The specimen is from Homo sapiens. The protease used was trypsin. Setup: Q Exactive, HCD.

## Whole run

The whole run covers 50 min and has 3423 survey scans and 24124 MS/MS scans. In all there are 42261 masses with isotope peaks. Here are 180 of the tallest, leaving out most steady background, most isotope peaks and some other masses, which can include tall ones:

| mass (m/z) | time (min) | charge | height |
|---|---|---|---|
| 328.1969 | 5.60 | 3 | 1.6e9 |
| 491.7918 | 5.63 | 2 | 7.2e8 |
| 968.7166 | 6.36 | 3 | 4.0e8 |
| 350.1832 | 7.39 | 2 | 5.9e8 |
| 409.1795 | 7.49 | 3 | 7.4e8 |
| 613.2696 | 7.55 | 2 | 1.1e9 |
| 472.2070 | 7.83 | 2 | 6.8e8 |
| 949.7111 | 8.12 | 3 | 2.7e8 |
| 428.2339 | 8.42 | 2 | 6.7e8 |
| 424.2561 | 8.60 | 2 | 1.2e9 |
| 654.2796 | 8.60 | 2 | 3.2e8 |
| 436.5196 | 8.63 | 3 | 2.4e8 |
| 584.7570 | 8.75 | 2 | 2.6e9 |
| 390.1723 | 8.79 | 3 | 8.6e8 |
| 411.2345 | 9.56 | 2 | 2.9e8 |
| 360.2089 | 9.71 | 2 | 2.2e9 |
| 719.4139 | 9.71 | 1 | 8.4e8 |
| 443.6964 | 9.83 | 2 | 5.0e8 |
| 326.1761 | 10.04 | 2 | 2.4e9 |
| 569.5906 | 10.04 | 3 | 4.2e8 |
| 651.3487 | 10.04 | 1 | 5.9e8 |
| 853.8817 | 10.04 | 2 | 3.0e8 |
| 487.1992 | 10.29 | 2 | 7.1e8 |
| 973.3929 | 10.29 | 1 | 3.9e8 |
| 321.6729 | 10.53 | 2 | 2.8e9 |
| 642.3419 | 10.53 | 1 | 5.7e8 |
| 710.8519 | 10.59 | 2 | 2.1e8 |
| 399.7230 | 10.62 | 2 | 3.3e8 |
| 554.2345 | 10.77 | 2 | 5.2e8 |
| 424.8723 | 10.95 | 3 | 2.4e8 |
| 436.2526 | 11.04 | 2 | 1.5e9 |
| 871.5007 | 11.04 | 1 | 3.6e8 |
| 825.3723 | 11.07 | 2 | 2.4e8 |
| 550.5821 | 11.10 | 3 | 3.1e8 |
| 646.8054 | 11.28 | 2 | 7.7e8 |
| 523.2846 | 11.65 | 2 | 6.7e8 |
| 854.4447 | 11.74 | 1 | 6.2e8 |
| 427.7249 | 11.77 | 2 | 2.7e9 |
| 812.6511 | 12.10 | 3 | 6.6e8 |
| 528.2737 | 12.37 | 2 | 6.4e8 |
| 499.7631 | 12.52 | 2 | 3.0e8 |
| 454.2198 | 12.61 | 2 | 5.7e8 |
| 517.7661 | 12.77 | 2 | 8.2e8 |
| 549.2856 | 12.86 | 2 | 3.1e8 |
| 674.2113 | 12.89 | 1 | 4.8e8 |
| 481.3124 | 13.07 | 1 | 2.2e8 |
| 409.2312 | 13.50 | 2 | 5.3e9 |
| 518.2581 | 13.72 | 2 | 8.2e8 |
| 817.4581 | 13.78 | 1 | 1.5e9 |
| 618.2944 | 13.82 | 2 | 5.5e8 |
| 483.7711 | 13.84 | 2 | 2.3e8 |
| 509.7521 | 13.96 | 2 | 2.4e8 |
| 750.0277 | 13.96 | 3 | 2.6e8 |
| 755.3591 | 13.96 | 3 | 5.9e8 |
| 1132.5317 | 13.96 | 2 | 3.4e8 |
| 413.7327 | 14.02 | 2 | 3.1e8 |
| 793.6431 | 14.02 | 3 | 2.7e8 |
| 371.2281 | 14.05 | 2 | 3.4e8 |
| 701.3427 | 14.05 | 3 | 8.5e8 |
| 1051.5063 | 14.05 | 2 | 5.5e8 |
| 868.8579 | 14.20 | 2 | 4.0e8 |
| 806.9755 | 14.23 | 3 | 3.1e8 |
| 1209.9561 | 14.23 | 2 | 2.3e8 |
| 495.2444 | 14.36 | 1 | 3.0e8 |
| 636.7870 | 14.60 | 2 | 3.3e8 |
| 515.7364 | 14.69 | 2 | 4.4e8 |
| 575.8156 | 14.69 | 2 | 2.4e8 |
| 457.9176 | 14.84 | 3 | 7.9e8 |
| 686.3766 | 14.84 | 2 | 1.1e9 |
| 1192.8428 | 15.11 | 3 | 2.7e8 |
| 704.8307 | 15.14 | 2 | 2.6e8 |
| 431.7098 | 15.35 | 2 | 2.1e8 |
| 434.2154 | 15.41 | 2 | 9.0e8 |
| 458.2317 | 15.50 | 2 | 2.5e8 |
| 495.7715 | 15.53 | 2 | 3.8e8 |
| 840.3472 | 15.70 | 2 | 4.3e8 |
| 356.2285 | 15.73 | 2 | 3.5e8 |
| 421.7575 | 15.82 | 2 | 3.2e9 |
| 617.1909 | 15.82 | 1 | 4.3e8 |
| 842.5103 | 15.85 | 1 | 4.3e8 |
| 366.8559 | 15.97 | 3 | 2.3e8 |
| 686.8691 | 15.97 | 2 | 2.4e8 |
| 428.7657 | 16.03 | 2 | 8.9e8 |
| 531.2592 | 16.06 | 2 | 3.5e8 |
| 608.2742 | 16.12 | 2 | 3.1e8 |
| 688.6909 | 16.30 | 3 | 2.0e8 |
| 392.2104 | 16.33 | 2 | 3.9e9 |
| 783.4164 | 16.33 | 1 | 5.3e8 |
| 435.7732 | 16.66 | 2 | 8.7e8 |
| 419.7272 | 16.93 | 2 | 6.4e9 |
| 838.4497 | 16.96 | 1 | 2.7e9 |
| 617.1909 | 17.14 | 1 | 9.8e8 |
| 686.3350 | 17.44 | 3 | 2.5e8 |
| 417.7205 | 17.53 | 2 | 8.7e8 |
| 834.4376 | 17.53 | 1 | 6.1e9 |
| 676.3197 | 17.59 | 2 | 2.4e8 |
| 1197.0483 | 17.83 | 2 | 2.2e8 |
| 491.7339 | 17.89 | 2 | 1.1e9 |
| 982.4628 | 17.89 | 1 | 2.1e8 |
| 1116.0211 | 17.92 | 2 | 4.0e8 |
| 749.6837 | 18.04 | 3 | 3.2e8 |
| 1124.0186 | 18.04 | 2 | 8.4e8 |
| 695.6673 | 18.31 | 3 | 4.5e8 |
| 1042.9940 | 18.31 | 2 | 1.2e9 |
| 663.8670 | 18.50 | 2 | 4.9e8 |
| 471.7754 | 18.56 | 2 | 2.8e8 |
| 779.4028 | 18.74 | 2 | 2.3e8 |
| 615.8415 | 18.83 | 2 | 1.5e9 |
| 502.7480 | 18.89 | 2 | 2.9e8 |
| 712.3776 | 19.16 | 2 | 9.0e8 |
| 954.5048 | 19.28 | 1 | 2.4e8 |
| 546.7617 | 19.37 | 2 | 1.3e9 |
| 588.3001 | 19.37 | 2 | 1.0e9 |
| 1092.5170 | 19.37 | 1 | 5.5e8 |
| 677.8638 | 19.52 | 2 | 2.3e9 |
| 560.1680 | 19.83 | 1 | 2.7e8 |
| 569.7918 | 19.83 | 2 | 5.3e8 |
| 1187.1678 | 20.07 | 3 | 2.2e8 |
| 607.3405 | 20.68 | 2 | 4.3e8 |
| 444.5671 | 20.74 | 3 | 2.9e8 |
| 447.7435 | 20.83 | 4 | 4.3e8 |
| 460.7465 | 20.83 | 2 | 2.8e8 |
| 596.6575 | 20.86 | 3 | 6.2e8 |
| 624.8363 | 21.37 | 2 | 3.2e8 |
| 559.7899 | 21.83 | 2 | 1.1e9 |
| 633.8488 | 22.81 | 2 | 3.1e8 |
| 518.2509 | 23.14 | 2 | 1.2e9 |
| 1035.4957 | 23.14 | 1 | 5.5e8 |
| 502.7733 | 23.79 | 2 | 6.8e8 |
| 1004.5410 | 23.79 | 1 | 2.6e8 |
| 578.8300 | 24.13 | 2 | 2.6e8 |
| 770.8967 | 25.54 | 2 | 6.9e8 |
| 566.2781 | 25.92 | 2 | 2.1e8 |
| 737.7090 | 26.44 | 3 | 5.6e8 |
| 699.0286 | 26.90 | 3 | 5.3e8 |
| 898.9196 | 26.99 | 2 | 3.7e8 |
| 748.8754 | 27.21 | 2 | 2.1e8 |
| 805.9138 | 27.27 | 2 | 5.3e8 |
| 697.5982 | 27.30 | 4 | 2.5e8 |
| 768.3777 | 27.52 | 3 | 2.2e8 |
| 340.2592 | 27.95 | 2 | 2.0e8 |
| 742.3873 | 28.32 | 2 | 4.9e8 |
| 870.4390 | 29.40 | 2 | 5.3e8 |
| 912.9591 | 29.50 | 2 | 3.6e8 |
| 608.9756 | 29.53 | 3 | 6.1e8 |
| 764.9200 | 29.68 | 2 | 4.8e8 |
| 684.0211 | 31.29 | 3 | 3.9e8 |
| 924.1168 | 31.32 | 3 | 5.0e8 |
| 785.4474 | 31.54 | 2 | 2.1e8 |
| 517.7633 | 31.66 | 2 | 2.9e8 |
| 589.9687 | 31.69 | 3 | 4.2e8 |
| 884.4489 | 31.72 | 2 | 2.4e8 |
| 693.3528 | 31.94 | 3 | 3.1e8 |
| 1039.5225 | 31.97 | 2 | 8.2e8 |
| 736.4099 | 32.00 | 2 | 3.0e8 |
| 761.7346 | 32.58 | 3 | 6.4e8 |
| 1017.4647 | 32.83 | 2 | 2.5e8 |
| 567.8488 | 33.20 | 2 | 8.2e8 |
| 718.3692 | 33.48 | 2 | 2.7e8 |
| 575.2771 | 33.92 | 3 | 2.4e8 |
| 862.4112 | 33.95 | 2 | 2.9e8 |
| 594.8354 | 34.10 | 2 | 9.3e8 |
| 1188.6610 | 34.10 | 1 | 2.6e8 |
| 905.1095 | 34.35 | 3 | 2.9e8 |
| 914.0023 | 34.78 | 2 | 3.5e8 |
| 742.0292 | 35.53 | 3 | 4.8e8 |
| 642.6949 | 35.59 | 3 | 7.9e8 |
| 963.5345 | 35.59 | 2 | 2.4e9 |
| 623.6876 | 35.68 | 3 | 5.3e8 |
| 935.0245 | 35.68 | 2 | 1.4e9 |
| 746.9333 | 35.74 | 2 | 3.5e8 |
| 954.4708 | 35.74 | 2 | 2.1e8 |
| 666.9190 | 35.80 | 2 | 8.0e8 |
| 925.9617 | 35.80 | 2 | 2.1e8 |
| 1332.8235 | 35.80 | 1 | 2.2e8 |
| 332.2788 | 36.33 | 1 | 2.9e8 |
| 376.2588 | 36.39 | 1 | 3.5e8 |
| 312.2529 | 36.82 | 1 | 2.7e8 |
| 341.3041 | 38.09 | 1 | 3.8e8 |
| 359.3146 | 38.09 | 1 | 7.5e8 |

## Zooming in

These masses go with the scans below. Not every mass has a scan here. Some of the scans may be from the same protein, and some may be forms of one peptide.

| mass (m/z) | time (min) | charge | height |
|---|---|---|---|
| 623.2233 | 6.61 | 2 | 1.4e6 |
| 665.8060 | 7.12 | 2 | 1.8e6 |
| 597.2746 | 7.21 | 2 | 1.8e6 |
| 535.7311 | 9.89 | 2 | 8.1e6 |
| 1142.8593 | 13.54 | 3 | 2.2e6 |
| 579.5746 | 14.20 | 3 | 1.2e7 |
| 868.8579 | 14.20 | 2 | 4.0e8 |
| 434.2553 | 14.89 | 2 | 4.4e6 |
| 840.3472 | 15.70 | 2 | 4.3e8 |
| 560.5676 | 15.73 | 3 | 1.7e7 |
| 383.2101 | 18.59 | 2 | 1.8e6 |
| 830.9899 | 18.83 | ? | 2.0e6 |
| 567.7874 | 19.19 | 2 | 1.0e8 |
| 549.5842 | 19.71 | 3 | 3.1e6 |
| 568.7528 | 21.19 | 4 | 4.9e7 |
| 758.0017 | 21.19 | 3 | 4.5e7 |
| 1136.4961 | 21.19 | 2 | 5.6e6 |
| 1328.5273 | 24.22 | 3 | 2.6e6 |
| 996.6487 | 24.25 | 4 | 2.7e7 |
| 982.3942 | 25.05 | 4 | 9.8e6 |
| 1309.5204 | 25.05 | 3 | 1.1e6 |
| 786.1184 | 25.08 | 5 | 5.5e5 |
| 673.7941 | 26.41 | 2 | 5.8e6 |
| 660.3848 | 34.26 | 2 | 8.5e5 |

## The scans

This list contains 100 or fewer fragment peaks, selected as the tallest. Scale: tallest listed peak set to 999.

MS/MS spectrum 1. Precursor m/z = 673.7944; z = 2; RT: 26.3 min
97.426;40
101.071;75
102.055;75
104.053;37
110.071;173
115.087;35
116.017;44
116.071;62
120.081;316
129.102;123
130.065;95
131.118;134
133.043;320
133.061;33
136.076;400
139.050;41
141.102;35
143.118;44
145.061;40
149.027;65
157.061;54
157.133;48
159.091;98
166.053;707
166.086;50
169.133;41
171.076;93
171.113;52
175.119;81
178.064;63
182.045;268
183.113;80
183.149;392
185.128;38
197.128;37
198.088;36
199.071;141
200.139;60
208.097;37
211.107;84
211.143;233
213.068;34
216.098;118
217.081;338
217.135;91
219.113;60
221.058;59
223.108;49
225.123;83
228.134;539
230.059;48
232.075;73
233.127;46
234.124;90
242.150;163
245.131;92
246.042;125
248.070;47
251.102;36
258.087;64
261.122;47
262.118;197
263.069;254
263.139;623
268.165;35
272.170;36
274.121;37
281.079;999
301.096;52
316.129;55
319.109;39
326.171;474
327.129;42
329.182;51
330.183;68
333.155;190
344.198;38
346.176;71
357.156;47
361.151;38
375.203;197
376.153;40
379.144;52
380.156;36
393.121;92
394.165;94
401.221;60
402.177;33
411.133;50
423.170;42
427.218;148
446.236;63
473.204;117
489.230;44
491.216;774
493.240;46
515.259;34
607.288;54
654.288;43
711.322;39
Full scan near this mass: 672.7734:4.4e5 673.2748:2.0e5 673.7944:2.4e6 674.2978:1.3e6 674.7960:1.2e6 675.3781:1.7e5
Plausible peptides:
- INFAC(cam)SYPLDM(ox) - secure
Interpreted peaks: y1 +M(ox) 166.05, y2 +D 281.08, y3 +L 394.17, y4 +P 491.22, b2 +IN 228.13, b3 +F 375.20, b4 +A 446.24, y1-CH4SO 102.06, y2-CH4SO 217.08, y2-H2O 263.07, y3-H2O 376.15, y4-CH4SO 427.22, y4-H2O 473.20, b2-NH3 211.11, a2 200.14, internal AC(cam)S-H2O 301.10, internal AC(cam)S 319.11, internal PLD 326.17, internal NFA 333.16, internal FAC(cam) 379.14, internal C(cam)SY-H2O 393.12, internal C(cam)SY 411.13, internal YPLD 489.23, imm M 104.05, imm F 120.08, imm C(cam) 133.04, imm Y 136.08

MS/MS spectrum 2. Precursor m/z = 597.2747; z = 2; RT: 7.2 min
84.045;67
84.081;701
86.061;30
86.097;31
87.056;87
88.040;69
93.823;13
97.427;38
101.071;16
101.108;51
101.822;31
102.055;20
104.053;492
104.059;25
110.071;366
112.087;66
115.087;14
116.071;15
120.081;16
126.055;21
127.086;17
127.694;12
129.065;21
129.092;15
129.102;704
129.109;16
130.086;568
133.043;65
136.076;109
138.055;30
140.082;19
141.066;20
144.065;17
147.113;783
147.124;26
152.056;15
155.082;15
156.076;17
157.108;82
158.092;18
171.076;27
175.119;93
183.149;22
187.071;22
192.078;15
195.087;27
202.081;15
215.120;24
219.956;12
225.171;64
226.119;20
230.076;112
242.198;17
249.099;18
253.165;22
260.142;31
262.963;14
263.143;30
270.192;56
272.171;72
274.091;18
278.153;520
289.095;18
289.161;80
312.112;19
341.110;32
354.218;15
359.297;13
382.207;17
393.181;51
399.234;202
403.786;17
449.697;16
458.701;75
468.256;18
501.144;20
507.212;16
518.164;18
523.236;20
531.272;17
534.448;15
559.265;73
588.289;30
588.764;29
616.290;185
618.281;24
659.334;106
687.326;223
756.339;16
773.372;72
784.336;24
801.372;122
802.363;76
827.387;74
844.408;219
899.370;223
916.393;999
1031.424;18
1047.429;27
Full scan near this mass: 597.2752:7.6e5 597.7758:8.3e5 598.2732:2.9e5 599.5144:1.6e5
Plausible peptides:
- RLEC(cam)GANDMK - secure
Interpreted peaks: y1 +K 147.11, y2 +M 278.15, y3 +D 393.18, b2 +RL 270.19, b3 +E 399.23, b4 +C(cam) 559.27, b5 +G 616.29, b6 +A 687.33, b7 +N 801.37, b8 +D 916.39, b8^2 458.70, b9 +M 1047.43, y1-H2O 129.10, y1-NH3 130.09, y2-H2O 260.14, b2-NH3 253.17, b3-NH3 382.21, b7-NH3 784.34, b8-NH3 899.37, b8-H2O^2 449.70, a2 242.20, a4 531.27, a5 588.29, a7 773.37, parent-NH3^2 588.76, internal GA-CO 101.07, internal GA 129.07, internal ND-CO 202.08, internal ND 230.08, internal C(cam)GA 289.10, imm E-H2O 84.05, imm K-NH3 84.08, imm L/I 86.10, imm N 87.06, imm D 88.04, imm K 101.11, imm E 102.06, imm M 104.05, imm R-NH3 112.09, imm C(cam) 133.04

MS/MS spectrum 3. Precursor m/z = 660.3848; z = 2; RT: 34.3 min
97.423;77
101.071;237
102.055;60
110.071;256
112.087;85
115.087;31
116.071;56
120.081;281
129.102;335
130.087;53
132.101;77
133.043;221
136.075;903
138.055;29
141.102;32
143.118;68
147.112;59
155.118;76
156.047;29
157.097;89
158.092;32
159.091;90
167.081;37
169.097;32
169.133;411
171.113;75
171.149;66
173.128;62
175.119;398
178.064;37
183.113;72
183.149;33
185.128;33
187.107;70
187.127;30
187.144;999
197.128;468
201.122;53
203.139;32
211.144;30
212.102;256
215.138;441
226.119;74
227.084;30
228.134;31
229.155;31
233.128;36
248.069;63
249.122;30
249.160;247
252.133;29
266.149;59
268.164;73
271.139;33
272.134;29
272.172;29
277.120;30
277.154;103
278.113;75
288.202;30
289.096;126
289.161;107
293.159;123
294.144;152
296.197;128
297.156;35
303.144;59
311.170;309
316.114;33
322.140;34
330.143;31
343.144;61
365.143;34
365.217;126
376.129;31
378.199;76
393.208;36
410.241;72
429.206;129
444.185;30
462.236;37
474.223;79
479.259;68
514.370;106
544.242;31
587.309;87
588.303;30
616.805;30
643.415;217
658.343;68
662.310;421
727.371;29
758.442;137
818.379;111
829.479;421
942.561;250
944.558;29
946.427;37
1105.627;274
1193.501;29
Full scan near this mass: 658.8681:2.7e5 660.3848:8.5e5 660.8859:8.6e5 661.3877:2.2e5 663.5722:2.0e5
Plausible peptides:
- TLYLADEIIIR - secure
Interpreted peaks: y1 +R 175.12, y2 +I 288.20, y4 +II 514.37, y5 +E 643.42, y6 +D 758.44, y7 +A 829.48, y8 +L 942.56, y9 +Y 1105.63, b2 +TL 215.14, b3 +Y 378.20, y1-NH3 158.09, b2-H2O 197.13, a2 187.14, internal ADE 316.11, imm E 102.06, imm R-NH3 112.09, imm Y 136.08

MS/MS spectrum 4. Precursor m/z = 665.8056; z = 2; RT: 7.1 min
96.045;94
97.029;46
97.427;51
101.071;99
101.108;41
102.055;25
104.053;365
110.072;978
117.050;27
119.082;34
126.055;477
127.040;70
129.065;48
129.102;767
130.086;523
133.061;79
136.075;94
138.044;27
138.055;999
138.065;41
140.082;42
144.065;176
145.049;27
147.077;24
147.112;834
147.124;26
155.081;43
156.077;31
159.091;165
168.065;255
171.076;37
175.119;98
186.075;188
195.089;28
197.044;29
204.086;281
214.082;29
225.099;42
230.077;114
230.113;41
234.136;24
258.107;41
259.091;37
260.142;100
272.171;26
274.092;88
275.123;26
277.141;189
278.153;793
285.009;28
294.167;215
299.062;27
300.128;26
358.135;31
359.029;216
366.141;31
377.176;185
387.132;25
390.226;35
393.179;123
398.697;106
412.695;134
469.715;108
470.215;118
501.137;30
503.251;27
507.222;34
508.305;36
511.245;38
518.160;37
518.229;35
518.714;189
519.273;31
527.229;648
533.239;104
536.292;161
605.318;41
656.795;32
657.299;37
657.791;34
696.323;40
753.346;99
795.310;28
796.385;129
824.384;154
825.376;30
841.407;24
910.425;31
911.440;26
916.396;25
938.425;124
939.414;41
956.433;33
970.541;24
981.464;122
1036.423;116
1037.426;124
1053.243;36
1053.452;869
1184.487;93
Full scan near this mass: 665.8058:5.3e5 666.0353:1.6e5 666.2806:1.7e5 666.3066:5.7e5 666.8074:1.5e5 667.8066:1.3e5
Relative to scan 2, this peptide measures about 137.06 Da heavier. Recurring here: scan 2's y1, y2 and y3. Shifted by that mass: scan 2's b3 to 536.29 (b4 here), b4 to 696.32 (b5 here), b5 to 753.35 (b6 here), b6 to 824.38 (b7 here), b7 to 938.43 (b8 here).
Plausible peptides:
- HRLEC(cam)GANDMK - secure
Interpreted peaks: y1 +K 147.11, y2 +M 278.15, y3 +D 393.18, y4 +N 507.22, y7 +C(cam)GA 795.31, b2 +HR 294.17, b4 +LE 536.29, b5 +C(cam) 696.32, b6 +G 753.35, b6^2 377.18, b7 +A 824.38, b7^2 412.70, b8 +N 938.43, b8^2 469.72, b9 +D 1053.45, b9^2 527.23, b10 +M 1184.49, y1-H2O 129.10, y1-NH3 130.09, y2-H2O 260.14, b2-NH3 277.14, b3-NH3 390.23, b9-NH3 1036.42, b9-H2O^2 518.23, b9-NH3^2 518.71, a7 796.39, a8 910.43, parent-H2O^2 656.80, internal GA-CO 101.07, internal GA 129.07, internal ND 230.08, internal GAND 358.14, imm K 101.11, imm E 102.06, imm M 104.05, imm H 110.07, b8^2 isotope 470.22, parent-H2O^2 isotope 657.30, b9-NH3 isotope 1037.43

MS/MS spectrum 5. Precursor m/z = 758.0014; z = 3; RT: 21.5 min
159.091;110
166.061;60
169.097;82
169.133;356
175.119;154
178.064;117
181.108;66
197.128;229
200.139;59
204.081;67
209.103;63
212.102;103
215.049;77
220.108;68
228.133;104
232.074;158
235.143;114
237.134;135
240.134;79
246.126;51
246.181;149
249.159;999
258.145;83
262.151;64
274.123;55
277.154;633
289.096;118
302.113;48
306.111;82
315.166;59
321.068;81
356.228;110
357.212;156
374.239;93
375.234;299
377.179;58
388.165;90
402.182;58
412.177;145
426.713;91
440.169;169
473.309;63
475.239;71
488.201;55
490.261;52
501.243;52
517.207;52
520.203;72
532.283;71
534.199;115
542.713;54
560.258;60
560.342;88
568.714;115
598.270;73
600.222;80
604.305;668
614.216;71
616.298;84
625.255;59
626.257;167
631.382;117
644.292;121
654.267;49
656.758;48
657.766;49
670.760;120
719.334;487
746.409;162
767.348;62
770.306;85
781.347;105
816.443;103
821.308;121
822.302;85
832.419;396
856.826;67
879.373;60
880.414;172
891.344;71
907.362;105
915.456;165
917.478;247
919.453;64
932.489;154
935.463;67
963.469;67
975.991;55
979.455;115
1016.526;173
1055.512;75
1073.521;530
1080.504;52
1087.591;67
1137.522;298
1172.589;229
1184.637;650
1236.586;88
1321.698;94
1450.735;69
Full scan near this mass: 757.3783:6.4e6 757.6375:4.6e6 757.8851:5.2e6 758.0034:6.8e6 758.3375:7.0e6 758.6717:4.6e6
Plausible peptides:
- AC(cam)AHWSGHC(cam)C(cam)LWDASVQVK - secure
Interpreted peaks: y2 +VK 246.18, y3 +Q 374.24, y4 +V 473.31, y5 +S 560.34, y6 +A 631.38, y7 +D 746.41, y8 +W 932.49, b2 +AC(cam) 232.07, b4 +AH 440.17, b5 +W 626.26, b7 +SG 770.31, b8 +H 907.36, b9^2 +C(cam) 534.20, b10^2 +C(cam) 614.22, b11^2 +L 670.76, b13^2 +WD 821.31, b14^2 +A 856.83, y3-H2O 356.23, y3-NH3 357.21, y8-NH3 915.46, b15-H2O^2 891.34, a2 204.08, a4 412.18, a8 879.37, imm W 159.09

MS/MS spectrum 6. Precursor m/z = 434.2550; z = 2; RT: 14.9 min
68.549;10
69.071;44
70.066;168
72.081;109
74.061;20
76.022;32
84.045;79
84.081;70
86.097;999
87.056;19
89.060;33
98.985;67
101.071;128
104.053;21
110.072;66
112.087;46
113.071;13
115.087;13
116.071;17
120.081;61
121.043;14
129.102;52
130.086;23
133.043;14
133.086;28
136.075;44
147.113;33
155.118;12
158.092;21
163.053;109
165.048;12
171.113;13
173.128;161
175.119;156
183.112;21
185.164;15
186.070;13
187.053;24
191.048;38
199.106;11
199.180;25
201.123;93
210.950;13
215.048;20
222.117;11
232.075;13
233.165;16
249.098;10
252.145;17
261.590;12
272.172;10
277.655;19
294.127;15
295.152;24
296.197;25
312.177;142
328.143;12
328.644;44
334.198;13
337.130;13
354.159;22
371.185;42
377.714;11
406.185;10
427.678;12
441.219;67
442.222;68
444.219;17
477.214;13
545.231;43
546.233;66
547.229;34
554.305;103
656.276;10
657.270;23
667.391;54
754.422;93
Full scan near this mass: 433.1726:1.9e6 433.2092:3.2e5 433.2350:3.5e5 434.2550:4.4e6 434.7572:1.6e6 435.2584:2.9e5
Plausible peptides:
- ISLLEHR - secure
Interpreted peaks: y1 +R 175.12, y2 +H 312.18, y3 +E 441.22, y4 +L 554.31, y4^2 277.66, y5 +L 667.39, y5^2 334.20, y6 +S 754.42, y6^2 377.71, b2 +IS 201.12, y1-NH3 158.09, y2-NH3 295.15, b2-H2O 183.11, b3-H2O 296.20, a2 173.13, imm E-H2O 84.05, imm L/I 86.10, imm H 110.07, imm R-NH3 112.09

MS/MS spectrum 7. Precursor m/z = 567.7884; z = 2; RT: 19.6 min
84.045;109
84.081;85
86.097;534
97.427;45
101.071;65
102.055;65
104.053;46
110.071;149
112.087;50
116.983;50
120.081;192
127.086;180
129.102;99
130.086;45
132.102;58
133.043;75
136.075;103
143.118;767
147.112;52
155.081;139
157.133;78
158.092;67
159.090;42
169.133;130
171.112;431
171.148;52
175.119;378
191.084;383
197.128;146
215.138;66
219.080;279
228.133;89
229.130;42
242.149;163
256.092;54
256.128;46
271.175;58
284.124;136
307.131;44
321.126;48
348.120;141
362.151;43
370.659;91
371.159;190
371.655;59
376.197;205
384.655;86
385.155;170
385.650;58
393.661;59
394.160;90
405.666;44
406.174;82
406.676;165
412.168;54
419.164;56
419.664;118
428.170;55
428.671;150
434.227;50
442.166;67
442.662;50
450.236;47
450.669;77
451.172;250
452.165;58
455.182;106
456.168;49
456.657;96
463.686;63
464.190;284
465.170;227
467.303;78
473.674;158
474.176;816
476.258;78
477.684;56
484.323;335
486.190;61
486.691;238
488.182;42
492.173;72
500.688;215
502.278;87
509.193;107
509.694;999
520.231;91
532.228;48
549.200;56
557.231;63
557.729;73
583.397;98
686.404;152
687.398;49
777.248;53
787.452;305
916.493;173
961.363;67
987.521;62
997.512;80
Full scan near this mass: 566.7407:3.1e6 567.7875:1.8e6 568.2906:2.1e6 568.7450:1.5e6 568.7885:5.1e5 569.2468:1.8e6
Plausible peptides:
- M(ox)AETCVPVLR - secure
Interpreted peaks: y1 +R 175.12, y4 +PVL 484.32, y5 +V 583.40, y6 +C 686.40, y7 +T 787.45, y8 +E 916.49, y9 +A 987.52, b2 +M(ox)A 219.08, b3 +E 348.12, y1-NH3 158.09, y2-NH3 271.18, y4-NH3 467.30, y8-NH3^2 450.24, b2-CH4SO 155.08, b3-CH4SO 284.12, b5-CH4SO 488.18, a2 191.08, imm E-H2O 84.05, imm L/I 86.10, imm E 102.06, imm M 104.05, imm R-NH3 112.09

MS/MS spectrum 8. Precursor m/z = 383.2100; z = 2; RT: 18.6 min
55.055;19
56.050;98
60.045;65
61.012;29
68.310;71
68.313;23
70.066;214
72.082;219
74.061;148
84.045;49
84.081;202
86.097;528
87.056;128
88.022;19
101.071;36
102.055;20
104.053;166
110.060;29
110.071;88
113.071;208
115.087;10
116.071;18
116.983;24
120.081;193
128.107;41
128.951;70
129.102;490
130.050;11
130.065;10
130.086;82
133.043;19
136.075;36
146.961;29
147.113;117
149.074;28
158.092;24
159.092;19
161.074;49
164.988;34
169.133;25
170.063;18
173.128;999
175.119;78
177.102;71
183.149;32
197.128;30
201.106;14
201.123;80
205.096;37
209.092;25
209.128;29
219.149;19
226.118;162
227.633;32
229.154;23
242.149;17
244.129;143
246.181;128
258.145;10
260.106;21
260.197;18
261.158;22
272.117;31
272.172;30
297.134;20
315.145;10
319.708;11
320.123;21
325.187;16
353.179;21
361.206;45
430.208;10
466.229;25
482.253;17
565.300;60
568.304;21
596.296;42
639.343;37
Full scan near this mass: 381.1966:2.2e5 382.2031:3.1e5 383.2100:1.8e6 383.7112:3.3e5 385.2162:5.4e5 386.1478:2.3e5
Plausible peptides: not identified

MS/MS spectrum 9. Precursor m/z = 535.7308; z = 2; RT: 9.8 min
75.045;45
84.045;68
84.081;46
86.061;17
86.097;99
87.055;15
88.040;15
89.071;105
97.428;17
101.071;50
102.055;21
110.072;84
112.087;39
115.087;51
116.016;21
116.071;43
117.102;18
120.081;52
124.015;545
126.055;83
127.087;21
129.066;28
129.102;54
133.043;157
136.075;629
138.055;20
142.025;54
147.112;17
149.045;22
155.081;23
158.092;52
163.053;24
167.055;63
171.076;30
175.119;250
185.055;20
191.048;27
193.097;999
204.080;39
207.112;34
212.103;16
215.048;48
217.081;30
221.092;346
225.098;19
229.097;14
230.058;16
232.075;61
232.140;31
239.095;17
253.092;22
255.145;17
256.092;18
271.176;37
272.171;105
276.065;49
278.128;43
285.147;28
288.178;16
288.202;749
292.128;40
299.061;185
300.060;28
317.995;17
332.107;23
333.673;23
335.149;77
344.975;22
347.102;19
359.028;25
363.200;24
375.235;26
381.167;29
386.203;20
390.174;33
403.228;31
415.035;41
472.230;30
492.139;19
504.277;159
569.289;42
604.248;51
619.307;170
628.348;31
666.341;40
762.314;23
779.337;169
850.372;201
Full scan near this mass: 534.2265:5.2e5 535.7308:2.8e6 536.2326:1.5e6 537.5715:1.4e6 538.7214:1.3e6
Plausible peptides:
- GYAC(cam)DTDLR - secure
Interpreted peaks: y1 +R 175.12, y2 +L 288.20, y3 +D 403.23, y4 +T 504.28, y5 +D 619.31, y6 +C(cam) 779.34, y6^2 390.17, y7 +A 850.37, b2 +GY 221.09, b3 +A 292.13, y1-NH3 158.09, y2-NH3 271.18, y3-NH3 386.20, y6-NH3 762.31, y6-H2O^2 381.17, a2 193.10, internal AC(cam)-CO 204.08, internal DT 217.08, internal AC(cam) 232.08, internal C(cam)D 276.07, internal DTD 332.11, internal AC(cam)D 347.10, internal C(cam)DTD 492.14, imm L/I 86.10, imm D 88.04, imm R-NH3 112.09, imm C(cam) 133.04, imm Y 136.08

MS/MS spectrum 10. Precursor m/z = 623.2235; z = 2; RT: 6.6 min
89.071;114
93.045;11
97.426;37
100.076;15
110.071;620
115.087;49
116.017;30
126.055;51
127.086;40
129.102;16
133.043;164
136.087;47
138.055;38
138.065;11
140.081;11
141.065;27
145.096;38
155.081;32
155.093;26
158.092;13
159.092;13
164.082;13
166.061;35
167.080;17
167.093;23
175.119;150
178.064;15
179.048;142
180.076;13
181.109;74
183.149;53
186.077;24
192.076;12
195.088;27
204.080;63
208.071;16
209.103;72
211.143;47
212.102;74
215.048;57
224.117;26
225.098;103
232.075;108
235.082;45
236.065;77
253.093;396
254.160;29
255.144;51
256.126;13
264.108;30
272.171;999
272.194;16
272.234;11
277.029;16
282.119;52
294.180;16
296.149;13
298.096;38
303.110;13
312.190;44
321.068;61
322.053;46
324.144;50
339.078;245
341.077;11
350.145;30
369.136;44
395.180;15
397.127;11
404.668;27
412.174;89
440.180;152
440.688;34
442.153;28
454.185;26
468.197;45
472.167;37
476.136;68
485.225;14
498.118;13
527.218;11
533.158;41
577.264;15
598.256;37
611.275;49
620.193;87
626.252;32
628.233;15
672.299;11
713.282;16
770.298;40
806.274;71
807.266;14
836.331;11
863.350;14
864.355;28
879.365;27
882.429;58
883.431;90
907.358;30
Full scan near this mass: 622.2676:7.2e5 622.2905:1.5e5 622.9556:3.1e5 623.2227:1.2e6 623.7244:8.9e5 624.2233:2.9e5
Compared with scan 5, this peptide measures about 1026.55 Da lighter. Shared peaks include that scan's b2, b5, b7 and b8.
Plausible peptides:
- AC(cam)AHWSGHC(cam)C(cam) - secure
Interpreted peaks: y1 +C(cam) 179.05, y2 +C(cam) 339.08, y3 +H 476.14, y4 +G 533.16, y5 +S 620.19, y6 +W 806.27, y7^2 +H 472.17, b2 +AC(cam) 232.08, b3 +A 303.11, b5 +HW 626.25, b6 +S 713.28, b7 +G 770.30, b8 +H 907.36, b8^2 454.19, y2-H2O 321.07, a2 204.08, a5 598.26, a8 879.37, internal SGH-H2O 264.11, internal SGH 282.12, internal C(cam)AH 369.14, internal AHW 395.18, internal SGHC(cam) 442.15, internal HWSG 468.20, imm H 110.07, imm C(cam) 133.04, imm W 159.09

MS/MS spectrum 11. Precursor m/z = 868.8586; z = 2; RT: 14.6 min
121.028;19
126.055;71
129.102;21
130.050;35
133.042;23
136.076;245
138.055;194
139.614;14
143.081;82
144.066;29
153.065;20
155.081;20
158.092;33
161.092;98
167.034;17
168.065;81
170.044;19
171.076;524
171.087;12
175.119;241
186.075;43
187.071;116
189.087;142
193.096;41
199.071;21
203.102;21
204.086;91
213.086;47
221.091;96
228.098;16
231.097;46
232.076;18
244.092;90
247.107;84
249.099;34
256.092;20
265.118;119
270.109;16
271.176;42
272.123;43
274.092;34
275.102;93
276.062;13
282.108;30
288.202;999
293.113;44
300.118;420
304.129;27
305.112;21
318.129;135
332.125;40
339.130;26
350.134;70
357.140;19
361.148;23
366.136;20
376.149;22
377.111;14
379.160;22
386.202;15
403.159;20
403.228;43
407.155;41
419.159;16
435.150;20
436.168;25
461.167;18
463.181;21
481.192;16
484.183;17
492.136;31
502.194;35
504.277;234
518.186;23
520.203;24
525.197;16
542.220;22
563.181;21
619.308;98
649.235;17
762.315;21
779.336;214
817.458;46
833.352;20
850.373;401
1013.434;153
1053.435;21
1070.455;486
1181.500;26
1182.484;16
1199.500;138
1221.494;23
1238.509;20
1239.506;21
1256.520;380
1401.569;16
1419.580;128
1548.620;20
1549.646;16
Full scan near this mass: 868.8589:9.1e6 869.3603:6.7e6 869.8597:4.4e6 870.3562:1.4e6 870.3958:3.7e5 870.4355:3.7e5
Relative to scan 9, this peptide measures about 666.26 Da heavier. The peaks in common include that scan's y1, y2, y3, y4, y5, y6 and y7.
Plausible peptides:
- STEYGEGYAC(cam)DTDLR - secure
Interpreted peaks: y1 +R 175.12, y2 +L 288.20, y3 +D 403.23, y4 +T 504.28, y5 +D 619.31, y6 +C(cam) 779.34, y7 +A 850.37, y8 +Y 1013.43, y9 +G 1070.46, y10 +E 1199.50, y11 +G 1256.52, y12 +Y 1419.58, y13 +E 1548.62, b2 +ST 189.09, b3 +E 318.13, b4 +Y 481.19, y1-NH3 158.09, y2-NH3 271.18, y3-NH3 386.20, y6-NH3 762.32, y7-NH3 833.35, y9-NH3 1053.44, y11-H2O 1238.51, y12-H2O 1401.57, b2-H2O 171.08, b3-H2O 300.12, b4-H2O 463.18, b5-H2O 520.20, a2 161.09, internal GE 187.07, internal YG-CO 193.10, internal TE-CO 203.10, internal TE-H2O 213.09, internal YG 221.09, internal TE 231.10, internal AC(cam) 232.08, internal GEG 244.09, internal EY-CO 265.12, internal EY-H2O 275.10, internal C(cam)D 276.06, internal EY 293.11, internal EYG-H2O 332.13, internal EYG 350.13, internal C(cam)DT 377.11, internal YGEG 407.16, internal C(cam)DTD 492.14, imm C(cam) 133.04, imm Y 136.08, y11-H2O isotope 1239.51

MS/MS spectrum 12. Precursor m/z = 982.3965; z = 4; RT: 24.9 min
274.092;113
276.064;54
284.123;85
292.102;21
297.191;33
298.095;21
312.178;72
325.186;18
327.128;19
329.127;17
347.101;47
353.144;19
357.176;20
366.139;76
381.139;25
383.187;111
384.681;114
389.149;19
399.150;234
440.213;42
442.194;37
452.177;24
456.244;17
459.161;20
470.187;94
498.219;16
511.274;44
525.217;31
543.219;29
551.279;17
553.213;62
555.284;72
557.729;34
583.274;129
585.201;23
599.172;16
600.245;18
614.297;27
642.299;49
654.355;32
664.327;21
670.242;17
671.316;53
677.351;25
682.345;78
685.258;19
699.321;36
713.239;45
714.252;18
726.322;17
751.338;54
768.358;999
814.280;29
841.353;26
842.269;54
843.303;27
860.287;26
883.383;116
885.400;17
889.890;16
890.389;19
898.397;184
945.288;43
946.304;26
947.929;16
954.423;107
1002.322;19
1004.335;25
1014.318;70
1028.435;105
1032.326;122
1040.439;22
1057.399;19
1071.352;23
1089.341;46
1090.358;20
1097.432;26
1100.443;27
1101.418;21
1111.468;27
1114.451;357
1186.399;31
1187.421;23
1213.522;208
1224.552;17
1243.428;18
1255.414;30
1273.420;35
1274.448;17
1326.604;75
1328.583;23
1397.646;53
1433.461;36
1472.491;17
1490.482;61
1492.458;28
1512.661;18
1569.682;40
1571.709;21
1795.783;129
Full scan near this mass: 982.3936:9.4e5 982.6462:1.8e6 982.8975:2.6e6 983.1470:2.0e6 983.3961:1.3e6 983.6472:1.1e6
Plausible peptides:
- DGWHC(cam)EC(cam)SPGSC(cam)GPGLDC(cam)VPEGDALVC(cam)ADPC(cam)QAHR - secure
Interpreted peaks: y2 +HR 312.18, y4 +QA 511.27, y6 +PC(cam) 768.36, y6^2 384.68, y7 +D 883.38, y7^2 442.19, y8 +A 954.42, y9 +C(cam) 1114.45, y9^2 557.73, y10 +V 1213.52, y11 +L 1326.60, y12 +A 1397.65, y12^2 699.32, y13 +D 1512.66, y14 +G 1569.68, y16 +PE 1795.78, y16^2 898.40, y17^2 +V 947.93, b7 945.29, b8 +S 1032.33, b10 +PG 1186.40, b11 +S 1273.42, b12 +C(cam) 1433.46, b13 +G 1490.48, y6-NH3 751.34, y9-NH3 1097.43, y15-NH3^2 841.35, y16-NH3^2 889.89, b8-H2O 1014.32, b11-H2O 1255.41, b13-H2O 1472.49, b19-H2O^2 1057.40, a8 1004.34, internal DC(cam) 276.06, internal PEG 284.12, internal HC(cam) 298.10, internal GPGL 325.19, internal C(cam)AD 347.10, internal GDAL 357.18, internal LDC(cam) 389.15, internal PEGD 399.15, internal PEGDA 470.19, internal PGLDC(cam) 543.22, internal PEGDAL 583.27, y16-NH3^2 isotope 890.39

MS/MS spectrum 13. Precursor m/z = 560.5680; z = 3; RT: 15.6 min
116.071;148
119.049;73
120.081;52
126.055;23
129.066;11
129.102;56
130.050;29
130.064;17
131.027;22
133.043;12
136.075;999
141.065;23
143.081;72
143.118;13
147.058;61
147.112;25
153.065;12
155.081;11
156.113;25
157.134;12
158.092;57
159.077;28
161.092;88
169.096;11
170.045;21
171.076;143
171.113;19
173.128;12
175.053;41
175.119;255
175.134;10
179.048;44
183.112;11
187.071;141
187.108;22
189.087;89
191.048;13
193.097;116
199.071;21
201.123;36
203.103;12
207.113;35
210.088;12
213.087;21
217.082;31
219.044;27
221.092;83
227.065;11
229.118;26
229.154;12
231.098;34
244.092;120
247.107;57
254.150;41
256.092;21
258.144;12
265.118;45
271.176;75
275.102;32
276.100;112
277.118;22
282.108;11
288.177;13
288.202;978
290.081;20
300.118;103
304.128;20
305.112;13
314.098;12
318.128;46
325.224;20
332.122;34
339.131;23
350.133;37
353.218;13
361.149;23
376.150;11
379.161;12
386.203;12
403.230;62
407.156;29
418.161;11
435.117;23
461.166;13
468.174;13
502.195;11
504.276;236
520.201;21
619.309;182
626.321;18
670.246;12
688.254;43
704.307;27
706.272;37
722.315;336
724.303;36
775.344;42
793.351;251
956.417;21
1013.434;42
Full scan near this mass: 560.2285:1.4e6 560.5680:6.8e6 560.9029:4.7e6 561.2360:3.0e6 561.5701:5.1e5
Relative to scan 11, this peptide measures about 57.02 Da lighter. Shared peaks include that scan's b2, b3, y1, y2, y3, y4 and y5. Moved by the same mass: that scan's y6 to 722.32, y7 to 793.35, y8 to 956.42, y9 to 1013.43.
Plausible peptides:
- STEYGEGYACDTDLR - secure
Interpreted peaks: y1 +R 175.12, y2 +L 288.20, y3 +D 403.23, y4 +T 504.28, y5 +D 619.31, y6 +C 722.32, y7 +A 793.35, y8 +Y 956.42, y9 +G 1013.43, b2 +ST 189.09, b3 +E 318.13, y1-NH3 158.09, y2-NH3 271.18, y3-NH3 386.20, y6-H2O 704.31, y7-H2O 775.34, b2-H2O 171.08, b3-H2O 300.12, b5-H2O 520.20, b7-H2O 706.27, a2 161.09, internal AC-CO 147.06, internal GE-CO 159.08, internal AC 175.05, internal GE 187.07, internal CD-CO 191.05, internal YG-CO 193.10, internal DT-H2O 199.07, internal DL-CO 201.12, internal TE-CO 203.10, internal TE-H2O 213.09, internal DT 217.08, internal CD 219.04, internal YG 221.09, internal DL 229.12, internal TE 231.10, internal GEG 244.09, internal ACD 290.08, internal EYG-H2O 332.12, internal EYG 350.13, internal YGEG 407.16, internal CDTD 435.12, imm Y 136.08

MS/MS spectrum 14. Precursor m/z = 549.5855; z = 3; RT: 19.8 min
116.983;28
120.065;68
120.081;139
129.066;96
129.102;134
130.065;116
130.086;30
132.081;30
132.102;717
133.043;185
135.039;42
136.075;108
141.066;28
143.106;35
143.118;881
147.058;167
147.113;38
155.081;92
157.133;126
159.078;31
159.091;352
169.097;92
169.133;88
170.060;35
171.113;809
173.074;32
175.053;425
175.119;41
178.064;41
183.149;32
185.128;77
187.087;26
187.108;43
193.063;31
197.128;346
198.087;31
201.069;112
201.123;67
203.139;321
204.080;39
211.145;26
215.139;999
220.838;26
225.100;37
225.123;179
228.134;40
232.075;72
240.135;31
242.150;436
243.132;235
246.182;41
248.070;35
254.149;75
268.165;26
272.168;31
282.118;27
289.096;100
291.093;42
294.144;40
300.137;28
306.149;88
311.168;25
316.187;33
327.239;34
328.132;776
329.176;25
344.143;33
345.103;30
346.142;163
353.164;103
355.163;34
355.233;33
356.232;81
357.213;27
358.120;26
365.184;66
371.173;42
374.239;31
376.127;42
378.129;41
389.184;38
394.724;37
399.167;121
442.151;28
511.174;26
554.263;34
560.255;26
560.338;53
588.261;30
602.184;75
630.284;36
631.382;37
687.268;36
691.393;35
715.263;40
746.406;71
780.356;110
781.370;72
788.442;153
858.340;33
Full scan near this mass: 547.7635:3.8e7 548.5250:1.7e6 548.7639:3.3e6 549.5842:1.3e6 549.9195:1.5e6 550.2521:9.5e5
Compared with scan 5, the neutral mass is about 625.25 Da lighter. Shared peaks include scan 5's y2, y3, y5, y6 and y7. Shifted by that mass: scan 5's b8 to 282.12 (b3 here).
Plausible peptides:
- SGHC(cam)C(cam)LWDASVQVK - probable
Interpreted peaks: y1 +K 147.11, y2 +V 246.18, y3 +Q 374.24, y5 +SV 560.34, y6 +A 631.38, y6^2 316.19, y7 +D 746.41, y13^2 780.36, b3 +SGH 282.12, b4 +C(cam) 442.15, b5 +C(cam) 602.18, b6 +L 715.26, y1-H2O 129.10, y1-NH3 130.09, y3-NH3 357.21, a6 687.27, imm C(cam) 133.04, imm W 159.09

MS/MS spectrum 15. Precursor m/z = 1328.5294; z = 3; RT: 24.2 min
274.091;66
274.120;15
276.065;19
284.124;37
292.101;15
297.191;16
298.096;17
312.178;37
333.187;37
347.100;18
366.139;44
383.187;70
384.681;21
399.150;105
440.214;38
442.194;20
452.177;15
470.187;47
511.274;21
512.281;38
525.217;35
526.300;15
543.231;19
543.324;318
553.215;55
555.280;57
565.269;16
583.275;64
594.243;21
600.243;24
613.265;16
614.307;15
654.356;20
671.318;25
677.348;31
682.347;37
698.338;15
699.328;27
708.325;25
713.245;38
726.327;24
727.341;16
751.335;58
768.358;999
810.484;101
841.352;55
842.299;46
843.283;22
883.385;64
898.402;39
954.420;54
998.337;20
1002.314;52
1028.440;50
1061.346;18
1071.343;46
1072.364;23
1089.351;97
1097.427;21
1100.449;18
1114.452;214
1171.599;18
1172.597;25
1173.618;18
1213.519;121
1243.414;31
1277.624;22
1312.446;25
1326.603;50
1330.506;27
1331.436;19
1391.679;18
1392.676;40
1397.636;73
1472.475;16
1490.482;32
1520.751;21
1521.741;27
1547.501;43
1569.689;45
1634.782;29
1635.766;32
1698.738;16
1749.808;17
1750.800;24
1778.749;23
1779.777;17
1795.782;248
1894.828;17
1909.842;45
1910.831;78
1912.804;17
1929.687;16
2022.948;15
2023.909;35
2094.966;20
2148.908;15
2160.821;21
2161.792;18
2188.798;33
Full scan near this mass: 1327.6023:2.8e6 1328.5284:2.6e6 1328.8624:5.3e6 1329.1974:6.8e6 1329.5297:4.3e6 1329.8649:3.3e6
Compared with scan 12, this peptide measures about 57.01 Da heavier. The peaks in common include scan 12's y9, y10, y11, y12, y12^2, y14, y16 and y16^2. Moved by the same mass: that scan's b7 to 1002.31 (b8 here), b8 to 1089.35 (b9 here), b10 to 1243.41 (b11 here), b12 to 1490.48 (b13 here), b13 to 1547.50 (b14 here).
Plausible peptides:
- GDGWHC(cam)EC(cam)SPGSC(cam)GPGLDC(cam)VPEGDALVC(cam)ADPC(cam)QAHR - secure
Interpreted peaks: y2 +HR 312.18, y4 +QA 511.27, y6 +PC(cam) 768.36, y6^2 384.68, y7 +D 883.39, y7^2 442.19, y8 +A 954.42, y9 +C(cam) 1114.45, y10 +V 1213.52, y11 +L 1326.60, y12 +A 1397.64, y12^2 699.33, y14 +GD 1569.69, y15 +E 1698.74, y16 +P 1795.78, y16^2 898.40, y17 +V 1894.83, b5 553.22, b6 +C(cam) 713.25, b7 +E 842.30, b8 +C(cam) 1002.31, b9 +S 1089.35, b11 +PG 1243.41, b13 +SC(cam) 1490.48, b14 +G 1547.50, b18 1929.69, b20 +C(cam)V 2188.80, y6-NH3 751.34, y9-NH3 1097.43, y15-NH3^2 841.35, y16-NH3 1778.75, b9-H2O 1071.34, b12-H2O 1312.45, b13-H2O 1472.48, a5 525.22, internal DC(cam) 276.07, internal PEG 284.12, internal HC(cam) 298.10, internal C(cam)AD 347.10, internal PEGD 399.15, internal PEGDA 470.19, internal PEGDAL 583.28, internal PC(cam)QAH 594.24

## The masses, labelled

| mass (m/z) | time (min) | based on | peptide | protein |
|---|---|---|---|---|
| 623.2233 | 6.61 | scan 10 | AC(cam)AHWSGHC(cam)C(cam) | UMOD |
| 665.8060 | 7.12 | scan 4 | HRLEC(cam)GANDMK | UMOD |
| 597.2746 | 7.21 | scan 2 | RLEC(cam)GANDMK | UMOD |
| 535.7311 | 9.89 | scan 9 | GYAC(cam)DTDLR | UMOD |
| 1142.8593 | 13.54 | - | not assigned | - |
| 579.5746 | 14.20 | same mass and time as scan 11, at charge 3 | STEYGEGYAC(cam)DTDLR | UMOD |
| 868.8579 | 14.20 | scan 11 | STEYGEGYAC(cam)DTDLR | UMOD |
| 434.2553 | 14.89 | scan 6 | ISLLEHR | UMOD |
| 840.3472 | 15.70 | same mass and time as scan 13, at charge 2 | STEYGEGYACDTDLR | UMOD |
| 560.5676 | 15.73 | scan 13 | STEYGEGYACDTDLR | UMOD |
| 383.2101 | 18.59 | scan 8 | not assigned | - |
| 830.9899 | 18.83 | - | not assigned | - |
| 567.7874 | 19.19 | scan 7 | M(ox)AETCVPVLR | UMOD |
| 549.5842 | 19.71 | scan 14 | SGHC(cam)C(cam)LWDASVQVK | UMOD |
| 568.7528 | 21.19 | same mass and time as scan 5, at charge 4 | AC(cam)AHWSGHC(cam)C(cam)LWDASVQVK | UMOD |
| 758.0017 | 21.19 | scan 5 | AC(cam)AHWSGHC(cam)C(cam)LWDASVQVK | UMOD |
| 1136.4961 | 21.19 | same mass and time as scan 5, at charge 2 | AC(cam)AHWSGHC(cam)C(cam)LWDASVQVK | UMOD |
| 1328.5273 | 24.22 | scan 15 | GDGWHC(cam)EC(cam)SPGSC(cam)GPGLDC(cam)VPEGDALVC(cam)ADPC(cam)QAHR | UMOD |
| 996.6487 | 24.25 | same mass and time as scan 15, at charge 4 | GDGWHC(cam)EC(cam)SPGSC(cam)GPGLDC(cam)VPEGDALVC(cam)ADPC(cam)QAHR | UMOD |
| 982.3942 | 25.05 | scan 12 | DGWHC(cam)EC(cam)SPGSC(cam)GPGLDC(cam)VPEGDALVC(cam)ADPC(cam)QAHR | UMOD |
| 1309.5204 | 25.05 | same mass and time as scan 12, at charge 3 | DGWHC(cam)EC(cam)SPGSC(cam)GPGLDC(cam)VPEGDALVC(cam)ADPC(cam)QAHR | UMOD |
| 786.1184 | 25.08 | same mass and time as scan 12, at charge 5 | DGWHC(cam)EC(cam)SPGSC(cam)GPGLDC(cam)VPEGDALVC(cam)ADPC(cam)QAHR | UMOD |
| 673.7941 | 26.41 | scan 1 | INFAC(cam)SYPLDM(ox) | UMOD |
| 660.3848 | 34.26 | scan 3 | TLYLADEIIIR | UMOD |

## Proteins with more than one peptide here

- Scans 1, 2, 3, 4, 5, 6, 7, 9, 10, 11, 12, 13, 14 and 15: 13 peptides of Uromodulin (UMOD, P07911). These scans cover residues 143-178, 186-200, 213-222, 247-265, 326-341, 405-415 and 421-431 of its 640 residues.